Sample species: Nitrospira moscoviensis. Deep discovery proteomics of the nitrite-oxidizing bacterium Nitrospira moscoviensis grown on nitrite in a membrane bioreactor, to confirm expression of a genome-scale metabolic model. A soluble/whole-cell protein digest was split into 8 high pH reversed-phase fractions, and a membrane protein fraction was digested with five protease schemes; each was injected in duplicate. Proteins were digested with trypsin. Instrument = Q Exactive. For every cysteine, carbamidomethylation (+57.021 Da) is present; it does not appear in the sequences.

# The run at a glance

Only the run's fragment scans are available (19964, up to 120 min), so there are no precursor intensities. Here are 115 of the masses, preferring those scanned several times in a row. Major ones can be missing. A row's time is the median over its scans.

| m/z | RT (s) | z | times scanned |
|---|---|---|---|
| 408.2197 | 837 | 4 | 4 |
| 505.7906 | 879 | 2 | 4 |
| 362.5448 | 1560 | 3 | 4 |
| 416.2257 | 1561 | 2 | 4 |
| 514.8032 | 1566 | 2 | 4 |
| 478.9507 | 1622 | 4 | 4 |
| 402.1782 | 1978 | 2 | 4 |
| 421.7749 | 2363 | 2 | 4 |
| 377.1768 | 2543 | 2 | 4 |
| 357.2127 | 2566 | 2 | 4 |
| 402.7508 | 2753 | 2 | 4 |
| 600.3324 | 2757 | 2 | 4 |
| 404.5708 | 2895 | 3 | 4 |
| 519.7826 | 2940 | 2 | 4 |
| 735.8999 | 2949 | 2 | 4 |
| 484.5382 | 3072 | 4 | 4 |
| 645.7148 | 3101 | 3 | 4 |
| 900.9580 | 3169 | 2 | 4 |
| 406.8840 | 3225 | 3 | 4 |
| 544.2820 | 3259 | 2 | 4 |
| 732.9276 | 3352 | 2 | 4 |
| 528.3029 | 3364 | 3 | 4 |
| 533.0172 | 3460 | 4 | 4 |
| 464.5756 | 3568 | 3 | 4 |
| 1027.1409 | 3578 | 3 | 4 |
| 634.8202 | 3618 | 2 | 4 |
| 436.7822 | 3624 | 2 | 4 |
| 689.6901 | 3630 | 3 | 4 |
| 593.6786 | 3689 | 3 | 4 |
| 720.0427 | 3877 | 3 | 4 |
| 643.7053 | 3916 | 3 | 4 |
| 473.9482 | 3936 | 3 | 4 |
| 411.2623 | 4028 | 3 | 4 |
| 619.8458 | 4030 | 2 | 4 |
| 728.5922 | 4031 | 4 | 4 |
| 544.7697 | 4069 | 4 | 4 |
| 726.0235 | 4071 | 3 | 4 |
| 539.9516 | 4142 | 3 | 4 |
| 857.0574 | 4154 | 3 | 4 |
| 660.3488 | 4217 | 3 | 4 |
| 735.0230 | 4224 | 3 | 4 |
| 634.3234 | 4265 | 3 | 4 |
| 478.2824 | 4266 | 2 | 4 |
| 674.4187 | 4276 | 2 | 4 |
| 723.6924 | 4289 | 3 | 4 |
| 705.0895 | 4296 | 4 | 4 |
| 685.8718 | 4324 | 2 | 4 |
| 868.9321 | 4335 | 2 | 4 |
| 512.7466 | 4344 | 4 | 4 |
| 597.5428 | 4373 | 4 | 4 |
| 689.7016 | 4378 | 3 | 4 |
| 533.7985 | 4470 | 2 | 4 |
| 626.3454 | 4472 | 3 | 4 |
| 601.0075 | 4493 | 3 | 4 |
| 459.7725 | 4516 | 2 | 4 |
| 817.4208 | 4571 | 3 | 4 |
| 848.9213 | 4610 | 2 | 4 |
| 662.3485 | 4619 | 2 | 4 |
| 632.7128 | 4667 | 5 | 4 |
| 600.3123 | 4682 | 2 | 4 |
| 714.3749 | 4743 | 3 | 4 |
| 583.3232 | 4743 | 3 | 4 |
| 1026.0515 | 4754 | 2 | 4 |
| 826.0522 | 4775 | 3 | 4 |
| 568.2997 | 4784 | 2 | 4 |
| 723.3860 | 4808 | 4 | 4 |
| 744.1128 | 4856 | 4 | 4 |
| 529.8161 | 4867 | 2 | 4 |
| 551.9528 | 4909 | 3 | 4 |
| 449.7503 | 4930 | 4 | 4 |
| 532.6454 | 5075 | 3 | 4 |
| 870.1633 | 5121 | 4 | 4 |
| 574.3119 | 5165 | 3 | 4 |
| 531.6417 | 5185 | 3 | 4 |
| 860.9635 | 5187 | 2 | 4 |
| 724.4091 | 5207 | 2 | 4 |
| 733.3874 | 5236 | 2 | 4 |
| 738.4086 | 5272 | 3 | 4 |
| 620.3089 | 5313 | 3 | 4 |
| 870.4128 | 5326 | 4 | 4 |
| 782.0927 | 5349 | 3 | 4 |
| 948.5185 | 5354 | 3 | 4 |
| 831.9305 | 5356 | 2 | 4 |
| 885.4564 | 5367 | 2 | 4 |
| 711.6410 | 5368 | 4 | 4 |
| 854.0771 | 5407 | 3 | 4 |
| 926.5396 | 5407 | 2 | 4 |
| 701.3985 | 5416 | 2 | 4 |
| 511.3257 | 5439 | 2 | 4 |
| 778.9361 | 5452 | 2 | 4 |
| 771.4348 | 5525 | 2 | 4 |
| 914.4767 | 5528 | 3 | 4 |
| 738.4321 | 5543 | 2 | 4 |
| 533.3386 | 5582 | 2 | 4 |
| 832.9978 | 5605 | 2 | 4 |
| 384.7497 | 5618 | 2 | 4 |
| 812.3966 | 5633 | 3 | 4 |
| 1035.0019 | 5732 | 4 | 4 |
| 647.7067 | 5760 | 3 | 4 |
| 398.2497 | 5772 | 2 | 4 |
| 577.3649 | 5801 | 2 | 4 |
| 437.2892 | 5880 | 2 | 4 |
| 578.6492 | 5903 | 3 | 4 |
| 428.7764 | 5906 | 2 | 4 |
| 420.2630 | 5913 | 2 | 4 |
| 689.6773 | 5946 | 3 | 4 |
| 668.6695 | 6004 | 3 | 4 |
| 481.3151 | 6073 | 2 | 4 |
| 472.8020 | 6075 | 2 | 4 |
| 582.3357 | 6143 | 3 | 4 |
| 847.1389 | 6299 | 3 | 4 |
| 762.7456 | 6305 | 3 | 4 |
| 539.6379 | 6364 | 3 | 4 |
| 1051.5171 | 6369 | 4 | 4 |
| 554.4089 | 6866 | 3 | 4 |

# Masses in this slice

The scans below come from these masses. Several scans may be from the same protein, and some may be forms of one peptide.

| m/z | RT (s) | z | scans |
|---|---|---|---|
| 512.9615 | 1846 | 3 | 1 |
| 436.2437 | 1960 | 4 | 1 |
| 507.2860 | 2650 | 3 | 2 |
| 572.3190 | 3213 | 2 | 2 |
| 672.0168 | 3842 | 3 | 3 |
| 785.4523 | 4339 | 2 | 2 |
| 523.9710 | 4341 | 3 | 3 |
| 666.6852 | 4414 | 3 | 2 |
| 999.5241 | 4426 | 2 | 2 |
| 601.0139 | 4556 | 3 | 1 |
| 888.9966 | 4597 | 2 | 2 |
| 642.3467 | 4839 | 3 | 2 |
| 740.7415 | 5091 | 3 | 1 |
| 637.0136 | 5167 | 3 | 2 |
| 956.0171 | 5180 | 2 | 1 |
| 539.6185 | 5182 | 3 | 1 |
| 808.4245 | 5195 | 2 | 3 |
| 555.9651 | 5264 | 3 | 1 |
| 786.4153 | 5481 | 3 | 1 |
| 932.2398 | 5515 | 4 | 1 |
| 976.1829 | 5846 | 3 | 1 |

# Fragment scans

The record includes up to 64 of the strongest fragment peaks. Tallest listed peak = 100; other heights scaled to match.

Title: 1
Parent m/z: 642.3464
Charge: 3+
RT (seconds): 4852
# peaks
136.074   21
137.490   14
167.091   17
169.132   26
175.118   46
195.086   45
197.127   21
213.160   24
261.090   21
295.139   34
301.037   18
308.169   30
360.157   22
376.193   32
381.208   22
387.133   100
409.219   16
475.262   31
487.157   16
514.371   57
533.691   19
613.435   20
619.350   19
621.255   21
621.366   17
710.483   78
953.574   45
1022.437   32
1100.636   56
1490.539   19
Labelled peaks:
* 167.091 = internal GH-CO
* 169.132 = internal PV-CO
* 175.118 = y1+
* 195.086 = internal GH
* 197.127 = internal PV
* 213.160 = internal VL
* 308.169 = internal LGH
* 387.133 = b4-H2O+
* 514.371 = y4+
* 613.435 = y5+
* 619.350 = y11++
* 710.483 = y6+
* 953.574 = y9+
* 1100.636 = y10+
Matches: {"EGAM[Oxidation]LLGHFGGEPVLLIR": 0.90}

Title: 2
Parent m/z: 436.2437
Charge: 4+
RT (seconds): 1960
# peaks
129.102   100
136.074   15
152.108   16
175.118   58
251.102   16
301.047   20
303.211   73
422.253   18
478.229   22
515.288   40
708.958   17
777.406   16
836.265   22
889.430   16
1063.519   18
Labelled peaks:
* 136.074 = Y immonium
* 152.108 = y2++
* 175.118 = y1+
* 251.102 = a2+
* 303.211 = y2+
* 422.253 = y7++
* 478.229 = b4+
* 515.288 = y4+
Matches: {"DYKAPNPISLKPDKR": 0.90}

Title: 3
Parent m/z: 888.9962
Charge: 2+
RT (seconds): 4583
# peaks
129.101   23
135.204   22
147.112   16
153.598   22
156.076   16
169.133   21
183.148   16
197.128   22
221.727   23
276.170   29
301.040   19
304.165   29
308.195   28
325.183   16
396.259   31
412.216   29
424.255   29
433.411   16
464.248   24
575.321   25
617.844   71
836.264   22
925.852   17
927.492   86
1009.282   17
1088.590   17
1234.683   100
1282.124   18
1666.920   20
Labelled peaks:
* 129.101 = y1-H2O+
* 147.112 = y1+
* 308.195 = internal LPP
* 412.216 = b5-H2O+
* 464.248 = y9++
* 575.321 = y5+
* 617.844 = y12++
* 927.492 = y9+
* 1234.683 = y12+
Matches: {"ATSIGLPPLPPGTPMTVK": 0.60}

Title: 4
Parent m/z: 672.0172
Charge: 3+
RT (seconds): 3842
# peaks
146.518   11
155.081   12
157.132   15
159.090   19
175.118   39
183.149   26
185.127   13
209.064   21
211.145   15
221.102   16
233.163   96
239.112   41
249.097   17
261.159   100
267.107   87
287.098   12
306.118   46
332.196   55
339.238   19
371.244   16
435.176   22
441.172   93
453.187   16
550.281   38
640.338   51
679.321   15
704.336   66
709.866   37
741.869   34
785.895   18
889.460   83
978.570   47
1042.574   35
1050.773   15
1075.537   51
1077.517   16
Labelled peaks:
* 175.118 = y1+
* 233.163 = a2+
* 261.159 = b2+
* 287.098 = internal GGGD
* 332.196 = b3+
* 339.238 = internal PLK
* 441.172 = internal PGGGGD
* 640.338 = y6-CH4SO+
* 704.336 = y6+
* 709.866 = y15-CH4SO++
* 741.869 = y15++
* 978.570 = y9-CH4SO+
* 1042.574 = y9+
Matches: {"FLALSPGGGGDPLKPGDM[Oxidation]IR": 0.90}

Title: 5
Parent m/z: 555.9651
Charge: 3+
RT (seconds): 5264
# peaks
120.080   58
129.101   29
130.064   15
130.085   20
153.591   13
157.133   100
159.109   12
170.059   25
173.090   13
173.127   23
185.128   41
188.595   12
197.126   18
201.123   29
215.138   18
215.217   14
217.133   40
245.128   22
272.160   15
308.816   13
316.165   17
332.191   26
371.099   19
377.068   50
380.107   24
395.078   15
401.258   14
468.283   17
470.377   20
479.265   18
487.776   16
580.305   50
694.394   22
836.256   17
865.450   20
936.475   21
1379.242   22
Labelled peaks:
* 120.080 = F immonium
* 129.101 = y1-H2O+
* 130.085 = y1-NH3+
* 157.133 = a2+
* 185.128 = b2+
* 197.126 = internal LT-H2O
* 201.123 = y2-NH3+
* 215.138 = internal LT
* 217.133 = internal PF-CO
* 245.128 = internal PF
* 272.160 = b3+
* 316.165 = internal PFA
* 332.191 = y3+
* 468.283 = b5-H2O+
* 479.265 = y4+
* 580.305 = y5+
* 865.450 = y8+
* 936.475 = y9+
Matches: {"ALSLTPFAGDITFNAK": 0.90}

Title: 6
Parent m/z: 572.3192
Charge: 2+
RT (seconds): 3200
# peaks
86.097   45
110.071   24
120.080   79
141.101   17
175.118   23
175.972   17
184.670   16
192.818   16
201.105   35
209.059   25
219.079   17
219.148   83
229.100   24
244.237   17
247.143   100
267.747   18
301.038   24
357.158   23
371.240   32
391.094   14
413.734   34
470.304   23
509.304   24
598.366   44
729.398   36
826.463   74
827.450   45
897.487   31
Labelled peaks:
* 120.080 = F immonium
* 175.118 = y1+
* 201.105 = internal PM-CO
* 219.148 = a2+
* 229.100 = internal PM
* 247.143 = b2+
* 357.158 = internal PMQ
* 371.240 = y3+
* 413.734 = y7++
* 470.304 = y4+
* 598.366 = y5+
* 729.398 = y6+
* 826.463 = y7+
* 897.487 = y8+
Matches: {"VFAPMQVPVR": 0.99}

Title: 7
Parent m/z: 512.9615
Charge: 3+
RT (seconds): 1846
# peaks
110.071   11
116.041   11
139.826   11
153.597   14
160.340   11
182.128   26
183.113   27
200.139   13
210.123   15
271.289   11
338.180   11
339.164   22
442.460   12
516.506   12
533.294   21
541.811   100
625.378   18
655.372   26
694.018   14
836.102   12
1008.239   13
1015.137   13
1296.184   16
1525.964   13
Labelled peaks:
* 200.139 = a2+
* 210.123 = b2-H2O+
* 338.180 = b3-H2O+
* 339.164 = b3-NH3+
* 533.294 = y10-NH3++
* 541.811 = y10++
* 625.378 = y6+
* 655.372 = y12++
Matches: {"QVQVPGFRPGKAPR": 0.60}

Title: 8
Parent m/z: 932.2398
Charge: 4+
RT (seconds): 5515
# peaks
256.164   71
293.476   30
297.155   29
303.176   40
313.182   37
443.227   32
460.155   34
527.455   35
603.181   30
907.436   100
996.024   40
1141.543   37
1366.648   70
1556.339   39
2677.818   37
Labelled peaks:
* 256.164 = b3+
* 297.155 = internal PQA
* 303.176 = y2+
* 907.436 = y8+
* 1141.543 = y10+
* 1366.648 = y12+
Matches: {"AAILGIDVDAHLIGKTEGEIVEIPQAYPASHPDQR at M+2": 0.60}

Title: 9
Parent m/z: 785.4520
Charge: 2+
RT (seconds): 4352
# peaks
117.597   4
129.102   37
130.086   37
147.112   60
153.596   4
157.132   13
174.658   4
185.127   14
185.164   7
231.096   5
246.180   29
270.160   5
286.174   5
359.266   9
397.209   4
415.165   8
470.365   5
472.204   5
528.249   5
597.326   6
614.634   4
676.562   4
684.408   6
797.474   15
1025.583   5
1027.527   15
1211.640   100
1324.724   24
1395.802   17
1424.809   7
Labelled peaks:
* 129.102 = y1-H2O+
* 130.086 = y1-NH3+
* 147.112 = y1+
* 157.132 = a2+
* 185.127 = b2+
* 231.096 = internal TE
* 246.180 = y2+
* 286.174 = b3+
* 359.266 = y3+
* 397.209 = b4-H2O+
* 415.165 = internal PMAD
* 528.249 = internal PMADL
* 597.326 = b11-H2O++
* 684.408 = b6+
* 797.474 = b7+
* 1025.583 = b9+
* 1211.640 = b11+
* 1324.724 = b12+
Matches: {"LATELRLPMADLVK": 0.99}

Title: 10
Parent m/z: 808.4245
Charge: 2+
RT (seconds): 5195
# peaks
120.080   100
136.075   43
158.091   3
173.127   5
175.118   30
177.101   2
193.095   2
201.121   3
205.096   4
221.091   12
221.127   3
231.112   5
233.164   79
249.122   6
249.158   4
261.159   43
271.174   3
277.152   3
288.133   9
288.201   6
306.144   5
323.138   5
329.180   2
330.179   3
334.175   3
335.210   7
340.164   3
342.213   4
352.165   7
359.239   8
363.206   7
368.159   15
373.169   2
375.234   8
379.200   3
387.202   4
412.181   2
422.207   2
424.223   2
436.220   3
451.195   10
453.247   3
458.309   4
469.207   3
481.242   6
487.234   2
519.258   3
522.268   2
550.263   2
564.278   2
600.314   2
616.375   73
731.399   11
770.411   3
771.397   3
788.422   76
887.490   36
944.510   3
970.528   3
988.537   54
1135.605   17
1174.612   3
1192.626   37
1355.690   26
Labelled peaks:
* 120.080 = F immonium
* 136.075 = Y immonium
* 158.091 = y1-NH3+
* 173.127 = internal TV-CO
* 175.118 = y1+
* 177.101 = internal GF-CO
* 193.095 = internal YG-CO
* 201.121 = internal TV
* 205.096 = internal GF
* 221.091 = internal YG
* 221.127 = internal FT-CO
* 231.112 = internal FT-H2O
* 233.164 = a2+
* 249.122 = internal FT
* 249.158 = internal LY-CO
* 261.159 = b2+
* 271.174 = y2-NH3+
* 277.152 = internal LY
* 288.133 = internal GFT-H2O
* 288.201 = y2+
* 306.144 = internal GFT
* 329.180 = internal GTVA
* 334.175 = internal LYG
* 342.213 = y3-NH3+
* 359.239 = y3+
* 368.159 = internal YGF
* 373.169 = internal TVGD
* 424.223 = b3+
* 453.247 = a4+
* 458.309 = y4+
* 469.207 = internal YGFT
* 481.242 = b4+
* 616.375 = y6+
* 731.399 = y7+
* 770.411 = y8-H2O+
* 771.397 = y8-NH3+
* 788.422 = y8+
* 887.490 = y9+
* 970.528 = y10-H2O+
* 988.537 = y10+
* 1135.605 = y11+
* 1174.612 = y12-H2O+
* 1192.626 = y12+
* 1355.690 = y13+
Matches: {"FLYGFTVGDGTVAIR": 0.99}

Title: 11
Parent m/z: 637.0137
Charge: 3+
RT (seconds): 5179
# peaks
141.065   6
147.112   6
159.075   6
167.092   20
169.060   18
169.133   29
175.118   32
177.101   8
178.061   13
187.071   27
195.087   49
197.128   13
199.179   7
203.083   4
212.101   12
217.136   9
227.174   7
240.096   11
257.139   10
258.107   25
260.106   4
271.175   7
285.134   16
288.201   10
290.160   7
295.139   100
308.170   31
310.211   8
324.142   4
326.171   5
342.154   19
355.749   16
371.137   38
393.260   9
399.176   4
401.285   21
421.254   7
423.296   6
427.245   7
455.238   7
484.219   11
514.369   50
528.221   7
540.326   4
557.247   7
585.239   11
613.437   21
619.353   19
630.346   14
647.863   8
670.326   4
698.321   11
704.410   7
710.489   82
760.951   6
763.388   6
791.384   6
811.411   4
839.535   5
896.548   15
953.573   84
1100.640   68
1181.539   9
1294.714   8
Relative to scan 1, this peptide measures about 16.00 Da lighter. Shared peaks include scan 1's y1+, y4+, y5+, y6+, y9+, y10+ and y11++.
Labelled peaks:
* 159.075 = a2+
* 167.092 = internal GH-CO
* 169.060 = b2-H2O+
* 169.133 = internal PV-CO
* 175.118 = y1+
* 187.071 = b2+
* 195.087 = internal GH
* 197.128 = internal PV
* 199.179 = internal LL-CO
* 203.083 = internal AM
* 227.174 = internal LL
* 240.096 = b3-H2O+
* 257.139 = internal HF-CO
* 258.107 = b3+
* 260.106 = internal GAM
* 271.175 = y2-NH3+
* 285.134 = internal HF
* 288.201 = y2+
* 308.170 = internal LGH
* 310.211 = internal PVL
* 326.171 = internal EPV
* 342.154 = internal GHF
* 355.749 = y6++
* 371.137 = b4-H2O+
* 399.176 = internal GHFG
* 401.285 = y3+
* 421.254 = internal LLGH
* 423.296 = internal PVLL
* 455.238 = internal LGHF
* 484.219 = b5-H2O+
* 514.369 = y4+
* 613.437 = y5+
* 619.353 = y11++
* 647.863 = y12++
* 704.410 = y13++
* 710.489 = y6+
* 760.951 = y14++
* 791.384 = b8-H2O+
* 839.535 = y7+
* 896.548 = y8+
* 953.573 = y9+
* 1100.640 = y10+
* 1181.539 = b12-H2O+
* 1294.714 = y12+
Matches: {"EGAMLLGHFGGEPVLLIR": 0.99}

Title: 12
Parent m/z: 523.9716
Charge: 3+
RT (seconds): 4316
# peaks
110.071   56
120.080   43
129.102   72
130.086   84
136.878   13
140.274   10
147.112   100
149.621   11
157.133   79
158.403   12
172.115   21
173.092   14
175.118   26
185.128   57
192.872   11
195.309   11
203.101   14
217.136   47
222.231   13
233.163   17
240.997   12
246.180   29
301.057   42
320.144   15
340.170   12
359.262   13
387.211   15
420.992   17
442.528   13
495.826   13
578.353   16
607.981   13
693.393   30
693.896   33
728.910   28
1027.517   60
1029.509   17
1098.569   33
The same neutral mass as scan 9, in a different charge state. The peaks in common include scan 9's b2+, y1+, y2+ and y3+.
Labelled peaks:
* 129.102 = y1-H2O+
* 130.086 = y1-NH3+
* 147.112 = y1+
* 157.133 = a2+
* 173.092 = internal AT
* 185.128 = b2+
* 246.180 = y2+
* 359.262 = y3+
* 387.211 = y7++
* 578.353 = y10++
* 693.393 = y12++
* 693.896 = y12++ M+1
* 728.910 = y13++
Matches: {"LATELRLPMADLVK": 0.99}

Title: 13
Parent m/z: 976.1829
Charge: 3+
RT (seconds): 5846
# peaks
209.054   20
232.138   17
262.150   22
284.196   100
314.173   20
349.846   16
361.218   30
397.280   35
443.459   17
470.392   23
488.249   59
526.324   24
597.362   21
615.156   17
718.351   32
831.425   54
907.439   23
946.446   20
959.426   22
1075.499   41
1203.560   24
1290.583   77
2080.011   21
Labelled peaks:
* 262.150 = y2+
* 284.196 = b3+
* 314.173 = internal LEA
* 361.218 = y3+
* 397.280 = b4+
* 718.351 = y6+
* 831.425 = y7+
* 946.446 = y8+
* 1075.499 = y9+
* 1203.560 = y10+
* 1290.583 = y11+
Matches: {"IGLILEAIAEKEGLSVSQEDLNNEVSR": 0.90}

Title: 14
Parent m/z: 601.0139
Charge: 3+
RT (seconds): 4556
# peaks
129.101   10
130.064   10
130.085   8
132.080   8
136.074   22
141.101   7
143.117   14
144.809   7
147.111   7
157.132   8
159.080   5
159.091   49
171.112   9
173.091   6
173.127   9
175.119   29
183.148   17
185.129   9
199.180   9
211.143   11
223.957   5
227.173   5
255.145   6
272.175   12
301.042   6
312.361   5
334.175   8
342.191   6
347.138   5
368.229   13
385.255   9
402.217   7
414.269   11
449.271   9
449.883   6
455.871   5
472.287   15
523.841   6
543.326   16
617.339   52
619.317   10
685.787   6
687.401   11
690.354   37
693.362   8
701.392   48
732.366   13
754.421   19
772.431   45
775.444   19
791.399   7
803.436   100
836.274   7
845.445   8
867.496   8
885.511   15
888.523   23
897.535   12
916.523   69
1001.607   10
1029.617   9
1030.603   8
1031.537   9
Labelled peaks:
* 136.074 = Y immonium
* 157.132 = internal AL-CO
* 173.091 = internal AT
* 175.119 = y1+
* 183.148 = internal PI-CO
* 185.129 = internal AL
* 199.180 = internal LL-CO
* 211.143 = internal PI
* 227.173 = internal LL
* 342.191 = y7-H2O++
* 368.229 = y3-NH3+
* 385.255 = y3+
* 472.287 = y4+
* 543.326 = y5+
* 619.317 = b5+
* 690.354 = b6+
* 701.392 = y7+
* 754.421 = y8-H2O+
* 772.431 = y8+
* 775.444 = a7+
* 803.436 = b7+
* 867.496 = y9-H2O+
* 885.511 = y9+
* 888.523 = a8+
* 916.523 = b8+
* 1001.607 = a9+
* 1029.617 = b9+
Matches: {"RLEYGALLLATGASPIR": 0.99}

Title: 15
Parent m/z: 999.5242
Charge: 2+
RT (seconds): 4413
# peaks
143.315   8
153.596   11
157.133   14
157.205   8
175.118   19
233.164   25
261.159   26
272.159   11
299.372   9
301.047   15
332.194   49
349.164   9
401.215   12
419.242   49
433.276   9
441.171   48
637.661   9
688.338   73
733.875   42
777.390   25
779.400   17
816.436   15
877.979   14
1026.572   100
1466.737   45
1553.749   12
Compared with scan 4, this peptide measures about 16.00 Da lighter. Shared peaks include scan 4's b2+, b3+ and y1+. Shifted by that mass, divided by the ion's charge: that scan's y6+ to 688.338, y9+ to 1026.572, y15++ to 733.875.
Labelled peaks:
* 175.118 = y1+
* 233.164 = a2+
* 261.159 = b2+
* 272.159 = internal ALS
* 332.194 = b3+
* 419.242 = y3+
* 441.171 = internal PGGGGD
* 688.338 = y6+
* 733.875 = y15++
* 777.390 = y16++
* 816.436 = y7+
* 1026.572 = y9+
* 1466.737 = y15+
Matches: {"FLALSPGGGGDPLKPGDMIR": 0.90}

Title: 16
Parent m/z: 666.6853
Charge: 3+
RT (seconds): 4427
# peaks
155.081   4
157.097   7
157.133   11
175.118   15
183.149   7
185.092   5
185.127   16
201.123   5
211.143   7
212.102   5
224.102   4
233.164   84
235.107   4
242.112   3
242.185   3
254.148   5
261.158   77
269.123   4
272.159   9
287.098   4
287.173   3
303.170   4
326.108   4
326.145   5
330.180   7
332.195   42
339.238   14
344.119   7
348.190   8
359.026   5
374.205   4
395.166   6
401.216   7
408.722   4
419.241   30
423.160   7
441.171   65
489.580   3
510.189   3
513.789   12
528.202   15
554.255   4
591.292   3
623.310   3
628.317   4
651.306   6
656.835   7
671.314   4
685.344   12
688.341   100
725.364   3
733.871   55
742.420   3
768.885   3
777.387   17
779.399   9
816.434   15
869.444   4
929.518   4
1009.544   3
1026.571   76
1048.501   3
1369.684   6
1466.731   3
The same neutral mass as scan 15, in a different charge state and at about the same time. Recurring here: that scan's y1+, y3+, y6+, y7+, y9+, y15+, y15++ and y16++.
Labelled peaks:
* 155.081 = internal PG
* 157.097 = internal SP-CO
* 157.133 = internal LA-CO
* 175.118 = y1+
* 183.149 = internal PL-CO
* 185.092 = internal SP
* 185.127 = internal LA
* 201.123 = internal LS
* 211.143 = internal PL
* 212.102 = internal PGG
* 224.102 = internal SPG-H2O
* 233.164 = a2+
* 242.112 = internal SPG
* 242.185 = internal LK
* 254.148 = internal ALS-H2O
* 261.158 = b2+
* 269.123 = internal PGGG
* 272.159 = internal ALS
* 287.098 = internal GGGD
* 326.145 = internal PGGGG
* 332.195 = b3+
* 339.238 = internal PLK
* 408.722 = y7++
* 419.241 = y3+
* 441.171 = internal PGGGGD
* 513.789 = y9++
* 591.292 = y5+
* 628.317 = y12++
* 656.835 = y13++
* 671.314 = y6-NH3+
* 685.344 = y14++
* 688.341 = y6+
* 725.364 = y15-NH3++
* 733.871 = y15++
* 777.387 = y16++
* 816.434 = y7+
* 869.444 = y18++
* 929.518 = y8+
* 1009.544 = y9-NH3+
* 1026.571 = y9+
* 1369.684 = y14+
* 1466.731 = y15+
Matches: {"FLALSPGGGGDPLKPGDMIR": 0.99}

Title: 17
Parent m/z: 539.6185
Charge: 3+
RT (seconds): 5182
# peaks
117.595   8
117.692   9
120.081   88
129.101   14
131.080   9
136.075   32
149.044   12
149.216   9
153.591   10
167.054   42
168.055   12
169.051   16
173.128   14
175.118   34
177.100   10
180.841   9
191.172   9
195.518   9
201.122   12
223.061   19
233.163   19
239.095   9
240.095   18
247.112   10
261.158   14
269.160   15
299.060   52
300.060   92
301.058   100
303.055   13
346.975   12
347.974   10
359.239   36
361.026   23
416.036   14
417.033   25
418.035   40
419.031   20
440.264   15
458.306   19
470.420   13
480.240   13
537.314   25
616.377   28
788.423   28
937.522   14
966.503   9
Labelled peaks:
* 120.081 = F immonium
* 136.075 = Y immonium
* 175.118 = y1+
* 233.163 = a2+
* 261.158 = b2+
* 359.239 = y3+
* 458.306 = y4+
* 616.377 = y6+
* 788.423 = y8+
Matches: {"FLYGFTVGDGTVAIR at M+1": 0.90}

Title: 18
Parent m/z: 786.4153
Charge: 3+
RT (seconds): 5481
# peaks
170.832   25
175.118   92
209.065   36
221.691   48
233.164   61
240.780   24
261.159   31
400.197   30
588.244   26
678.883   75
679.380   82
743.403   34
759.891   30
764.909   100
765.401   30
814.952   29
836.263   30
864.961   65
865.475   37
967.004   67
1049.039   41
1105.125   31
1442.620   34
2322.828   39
Labelled peaks:
* 175.118 = y1+
* 233.164 = a2+
* 261.159 = b2+
* 678.883 = y12++
* 679.380 = y12++ M+1
* 764.909 = y14++
* 864.961 = y16++
* 967.004 = y18++
Matches: {"FLYGFTVGDGTVAIRQEVLDR at M+1": 0.90}

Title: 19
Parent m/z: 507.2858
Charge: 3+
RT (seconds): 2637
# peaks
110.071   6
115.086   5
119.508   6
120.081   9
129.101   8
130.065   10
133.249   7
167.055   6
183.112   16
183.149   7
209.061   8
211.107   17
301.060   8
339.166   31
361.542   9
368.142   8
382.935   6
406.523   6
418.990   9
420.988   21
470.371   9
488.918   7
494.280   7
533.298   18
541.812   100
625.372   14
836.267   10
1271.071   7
Labelled peaks:
* 120.081 = F immonium
* 183.112 = a2+
* 211.107 = b2+
* 339.166 = b3+
* 533.298 = y10-NH3++
* 541.812 = y10++
* 625.372 = y6+
Matches: {"[Gln->pyro-Glu]-QVQVPGFRPGKAPR": 0.90}

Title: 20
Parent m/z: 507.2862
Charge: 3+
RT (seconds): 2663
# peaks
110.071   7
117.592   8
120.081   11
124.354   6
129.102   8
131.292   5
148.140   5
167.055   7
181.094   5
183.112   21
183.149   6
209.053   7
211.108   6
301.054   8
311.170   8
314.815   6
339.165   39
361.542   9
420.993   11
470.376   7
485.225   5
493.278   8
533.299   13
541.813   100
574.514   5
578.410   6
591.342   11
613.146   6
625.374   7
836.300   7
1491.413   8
The same precursor as scan 19 and at about the same time. Shared peaks include scan 19's b2+, b3+, y6+ and y10++.
Labelled peaks:
* 120.081 = F immonium
* 183.112 = a2+
* 211.108 = b2+
* 311.170 = a3+
* 339.165 = b3+
* 533.299 = y10-NH3++
* 541.813 = y10++
* 591.342 = y11++
* 625.374 = y6+
Matches: {"[Gln->pyro-Glu]-QVQVPGFRPGKAPR": 0.90}

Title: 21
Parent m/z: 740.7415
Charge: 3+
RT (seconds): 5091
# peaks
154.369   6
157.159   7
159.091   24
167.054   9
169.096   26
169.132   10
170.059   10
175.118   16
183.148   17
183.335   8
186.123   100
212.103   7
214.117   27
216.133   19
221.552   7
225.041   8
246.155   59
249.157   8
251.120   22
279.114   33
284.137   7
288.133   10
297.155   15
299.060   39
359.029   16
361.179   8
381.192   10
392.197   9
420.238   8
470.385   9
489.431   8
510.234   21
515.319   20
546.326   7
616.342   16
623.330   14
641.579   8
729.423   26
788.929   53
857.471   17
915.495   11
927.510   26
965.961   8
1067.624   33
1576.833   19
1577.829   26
Labelled peaks:
* 159.091 = W immonium
* 175.118 = y1+
* 186.123 = a2+
* 214.117 = b2+
* 216.133 = internal SK
* 246.155 = y2+
* 284.137 = internal PW
* 297.155 = b3-H2O+
* 361.179 = y3+
* 381.192 = internal PPW
* 420.238 = y8-H2O++
* 510.234 = internal PPWE
* 616.342 = y6+
* 729.423 = y7+
* 788.929 = y14++
* 857.471 = y8+
* 1067.624 = y10+
* 1576.833 = y14+
* 1577.829 = y14+ M+1
Matches: {"NVTLSKPPWEPIQLAALDAR at M+1": 0.90}

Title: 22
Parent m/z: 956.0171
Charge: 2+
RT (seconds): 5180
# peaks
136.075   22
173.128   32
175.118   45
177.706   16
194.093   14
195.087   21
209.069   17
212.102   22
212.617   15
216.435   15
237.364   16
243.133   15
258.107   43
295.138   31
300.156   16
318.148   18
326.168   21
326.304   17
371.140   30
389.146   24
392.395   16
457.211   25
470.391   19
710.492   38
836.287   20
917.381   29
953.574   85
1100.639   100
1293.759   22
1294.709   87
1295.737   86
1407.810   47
Labelled peaks:
* 175.118 = y1+
* 195.087 = internal GH
* 258.107 = b3+
* 326.168 = internal EPV
* 371.140 = b4-H2O+
* 389.146 = b4+
* 710.492 = y6+
* 953.574 = y9+
* 1100.639 = y10+
* 1294.709 = y12+
* 1407.810 = y13+
Matches: {"EGAMLLGHFGGEPVLLIR at M+2": 0.90}

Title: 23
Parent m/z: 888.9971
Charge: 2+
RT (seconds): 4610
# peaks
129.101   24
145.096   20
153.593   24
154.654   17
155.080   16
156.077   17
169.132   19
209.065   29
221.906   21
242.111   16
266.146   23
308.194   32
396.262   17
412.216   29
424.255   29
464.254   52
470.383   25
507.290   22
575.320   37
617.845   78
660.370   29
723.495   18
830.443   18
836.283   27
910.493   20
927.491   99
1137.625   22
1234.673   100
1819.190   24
Labelled peaks:
* 129.101 = y1-H2O+
* 145.096 = a2+
* 155.080 = b2-H2O+
* 242.111 = b3-H2O+
* 308.194 = internal LPP
* 412.216 = b5-H2O+
* 464.254 = y9++
* 575.320 = y5+
* 617.845 = y12++
* 830.443 = y8+
* 927.491 = y9+
* 1137.625 = y11+
* 1234.673 = y12+
Matches: {"ATSIGLPPLPPGTPMTVK": 0.90}

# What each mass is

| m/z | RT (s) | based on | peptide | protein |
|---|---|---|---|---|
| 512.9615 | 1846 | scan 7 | QVQVPGFRPGKAPR (uncertain) | tig, if the peptide is right |
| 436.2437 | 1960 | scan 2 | DYKAPNPISLKPDKR | tig |
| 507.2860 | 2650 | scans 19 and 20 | [Gln->pyro-Glu]-QVQVPGFRPGKAPR | tig |
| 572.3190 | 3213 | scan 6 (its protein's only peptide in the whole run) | VFAPMQVPVR | Helix-turn-helix, type 11 domain protein (A0A0K2GGA2) (rests on one peptide) |
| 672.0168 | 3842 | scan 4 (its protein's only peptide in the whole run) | FLALSPGGGGDPLKPGDM[Oxidation]IR | yrbD (rests on one peptide) |
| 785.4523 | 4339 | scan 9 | LATELRLPMADLVK | tig |
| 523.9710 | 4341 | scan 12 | LATELRLPMADLVK | tig |
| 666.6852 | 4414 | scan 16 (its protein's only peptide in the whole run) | FLALSPGGGGDPLKPGDMIR | yrbD (rests on one peptide) |
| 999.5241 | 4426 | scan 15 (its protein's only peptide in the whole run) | FLALSPGGGGDPLKPGDMIR | yrbD (rests on one peptide) |
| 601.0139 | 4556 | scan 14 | RLEYGALLLATGASPIR | Ferredoxin--NAD(+) reductase (A0A0K2GA10) |
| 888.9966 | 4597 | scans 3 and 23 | ATSIGLPPLPPGTPMTVK | Type II secretion system protein GspN (A0A0K2GCE7) |
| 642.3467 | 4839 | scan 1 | EGAM[Oxidation]LLGHFGGEPVLLIR | Ferredoxin--NAD(+) reductase (A0A0K2GA10) |
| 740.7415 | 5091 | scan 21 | NVTLSKPPWEPIQLAALDAR at M+1 | Type II secretion system protein GspN (A0A0K2GCE7) |
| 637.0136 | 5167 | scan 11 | EGAMLLGHFGGEPVLLIR | Ferredoxin--NAD(+) reductase (A0A0K2GA10) |
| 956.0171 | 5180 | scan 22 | EGAMLLGHFGGEPVLLIR at M+2 | Ferredoxin--NAD(+) reductase (A0A0K2GA10) |
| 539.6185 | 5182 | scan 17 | FLYGFTVGDGTVAIR at M+1 | devR |
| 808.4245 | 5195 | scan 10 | FLYGFTVGDGTVAIR | devR |
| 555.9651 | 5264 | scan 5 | ALSLTPFAGDITFNAK | devR |
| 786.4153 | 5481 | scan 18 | FLYGFTVGDGTVAIRQEVLDR at M+1 | devR |
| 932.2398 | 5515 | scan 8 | AAILGIDVDAHLIGKTEGEIVEIPQAYPASHPDQR at M+2 (uncertain) | tig, if the peptide is right |
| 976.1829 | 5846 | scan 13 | IGLILEAIAEKEGLSVSQEDLNNEVSR | tig |

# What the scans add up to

- Scans 1, 11, 14 and 22: 2 peptides of Ferredoxin--NAD(+) reductase (NITMOv2_1384, A0A0K2GA10). These scans cover residues 26-43 and 224-240 of its 519 residues.
- Scans 2, 9, 12, 13, 19 and 20: 4 peptides of Trigger factor (tig, A0A0K2G6S9). These scans cover residues 40-53, 123-137 and 366-406 of its 440 residues. Scans 7 and 8 may belong here too.
- Scans 5, 10, 17 and 18: 3 peptides of CRISPR-associated protein Cas7/Cst2/DevR (devR, A0A0K2GBH8). These scans cover residues 147-162 and 239-259 of its 314 residues.
- Scans 21 and 23: 2 peptides of Type II secretion system protein GspN (NITMOv2_2112, A0A0K2GCE7). These scans cover residues 71-90 and 267-284 of its 296 residues. Scan 3 may belong here too.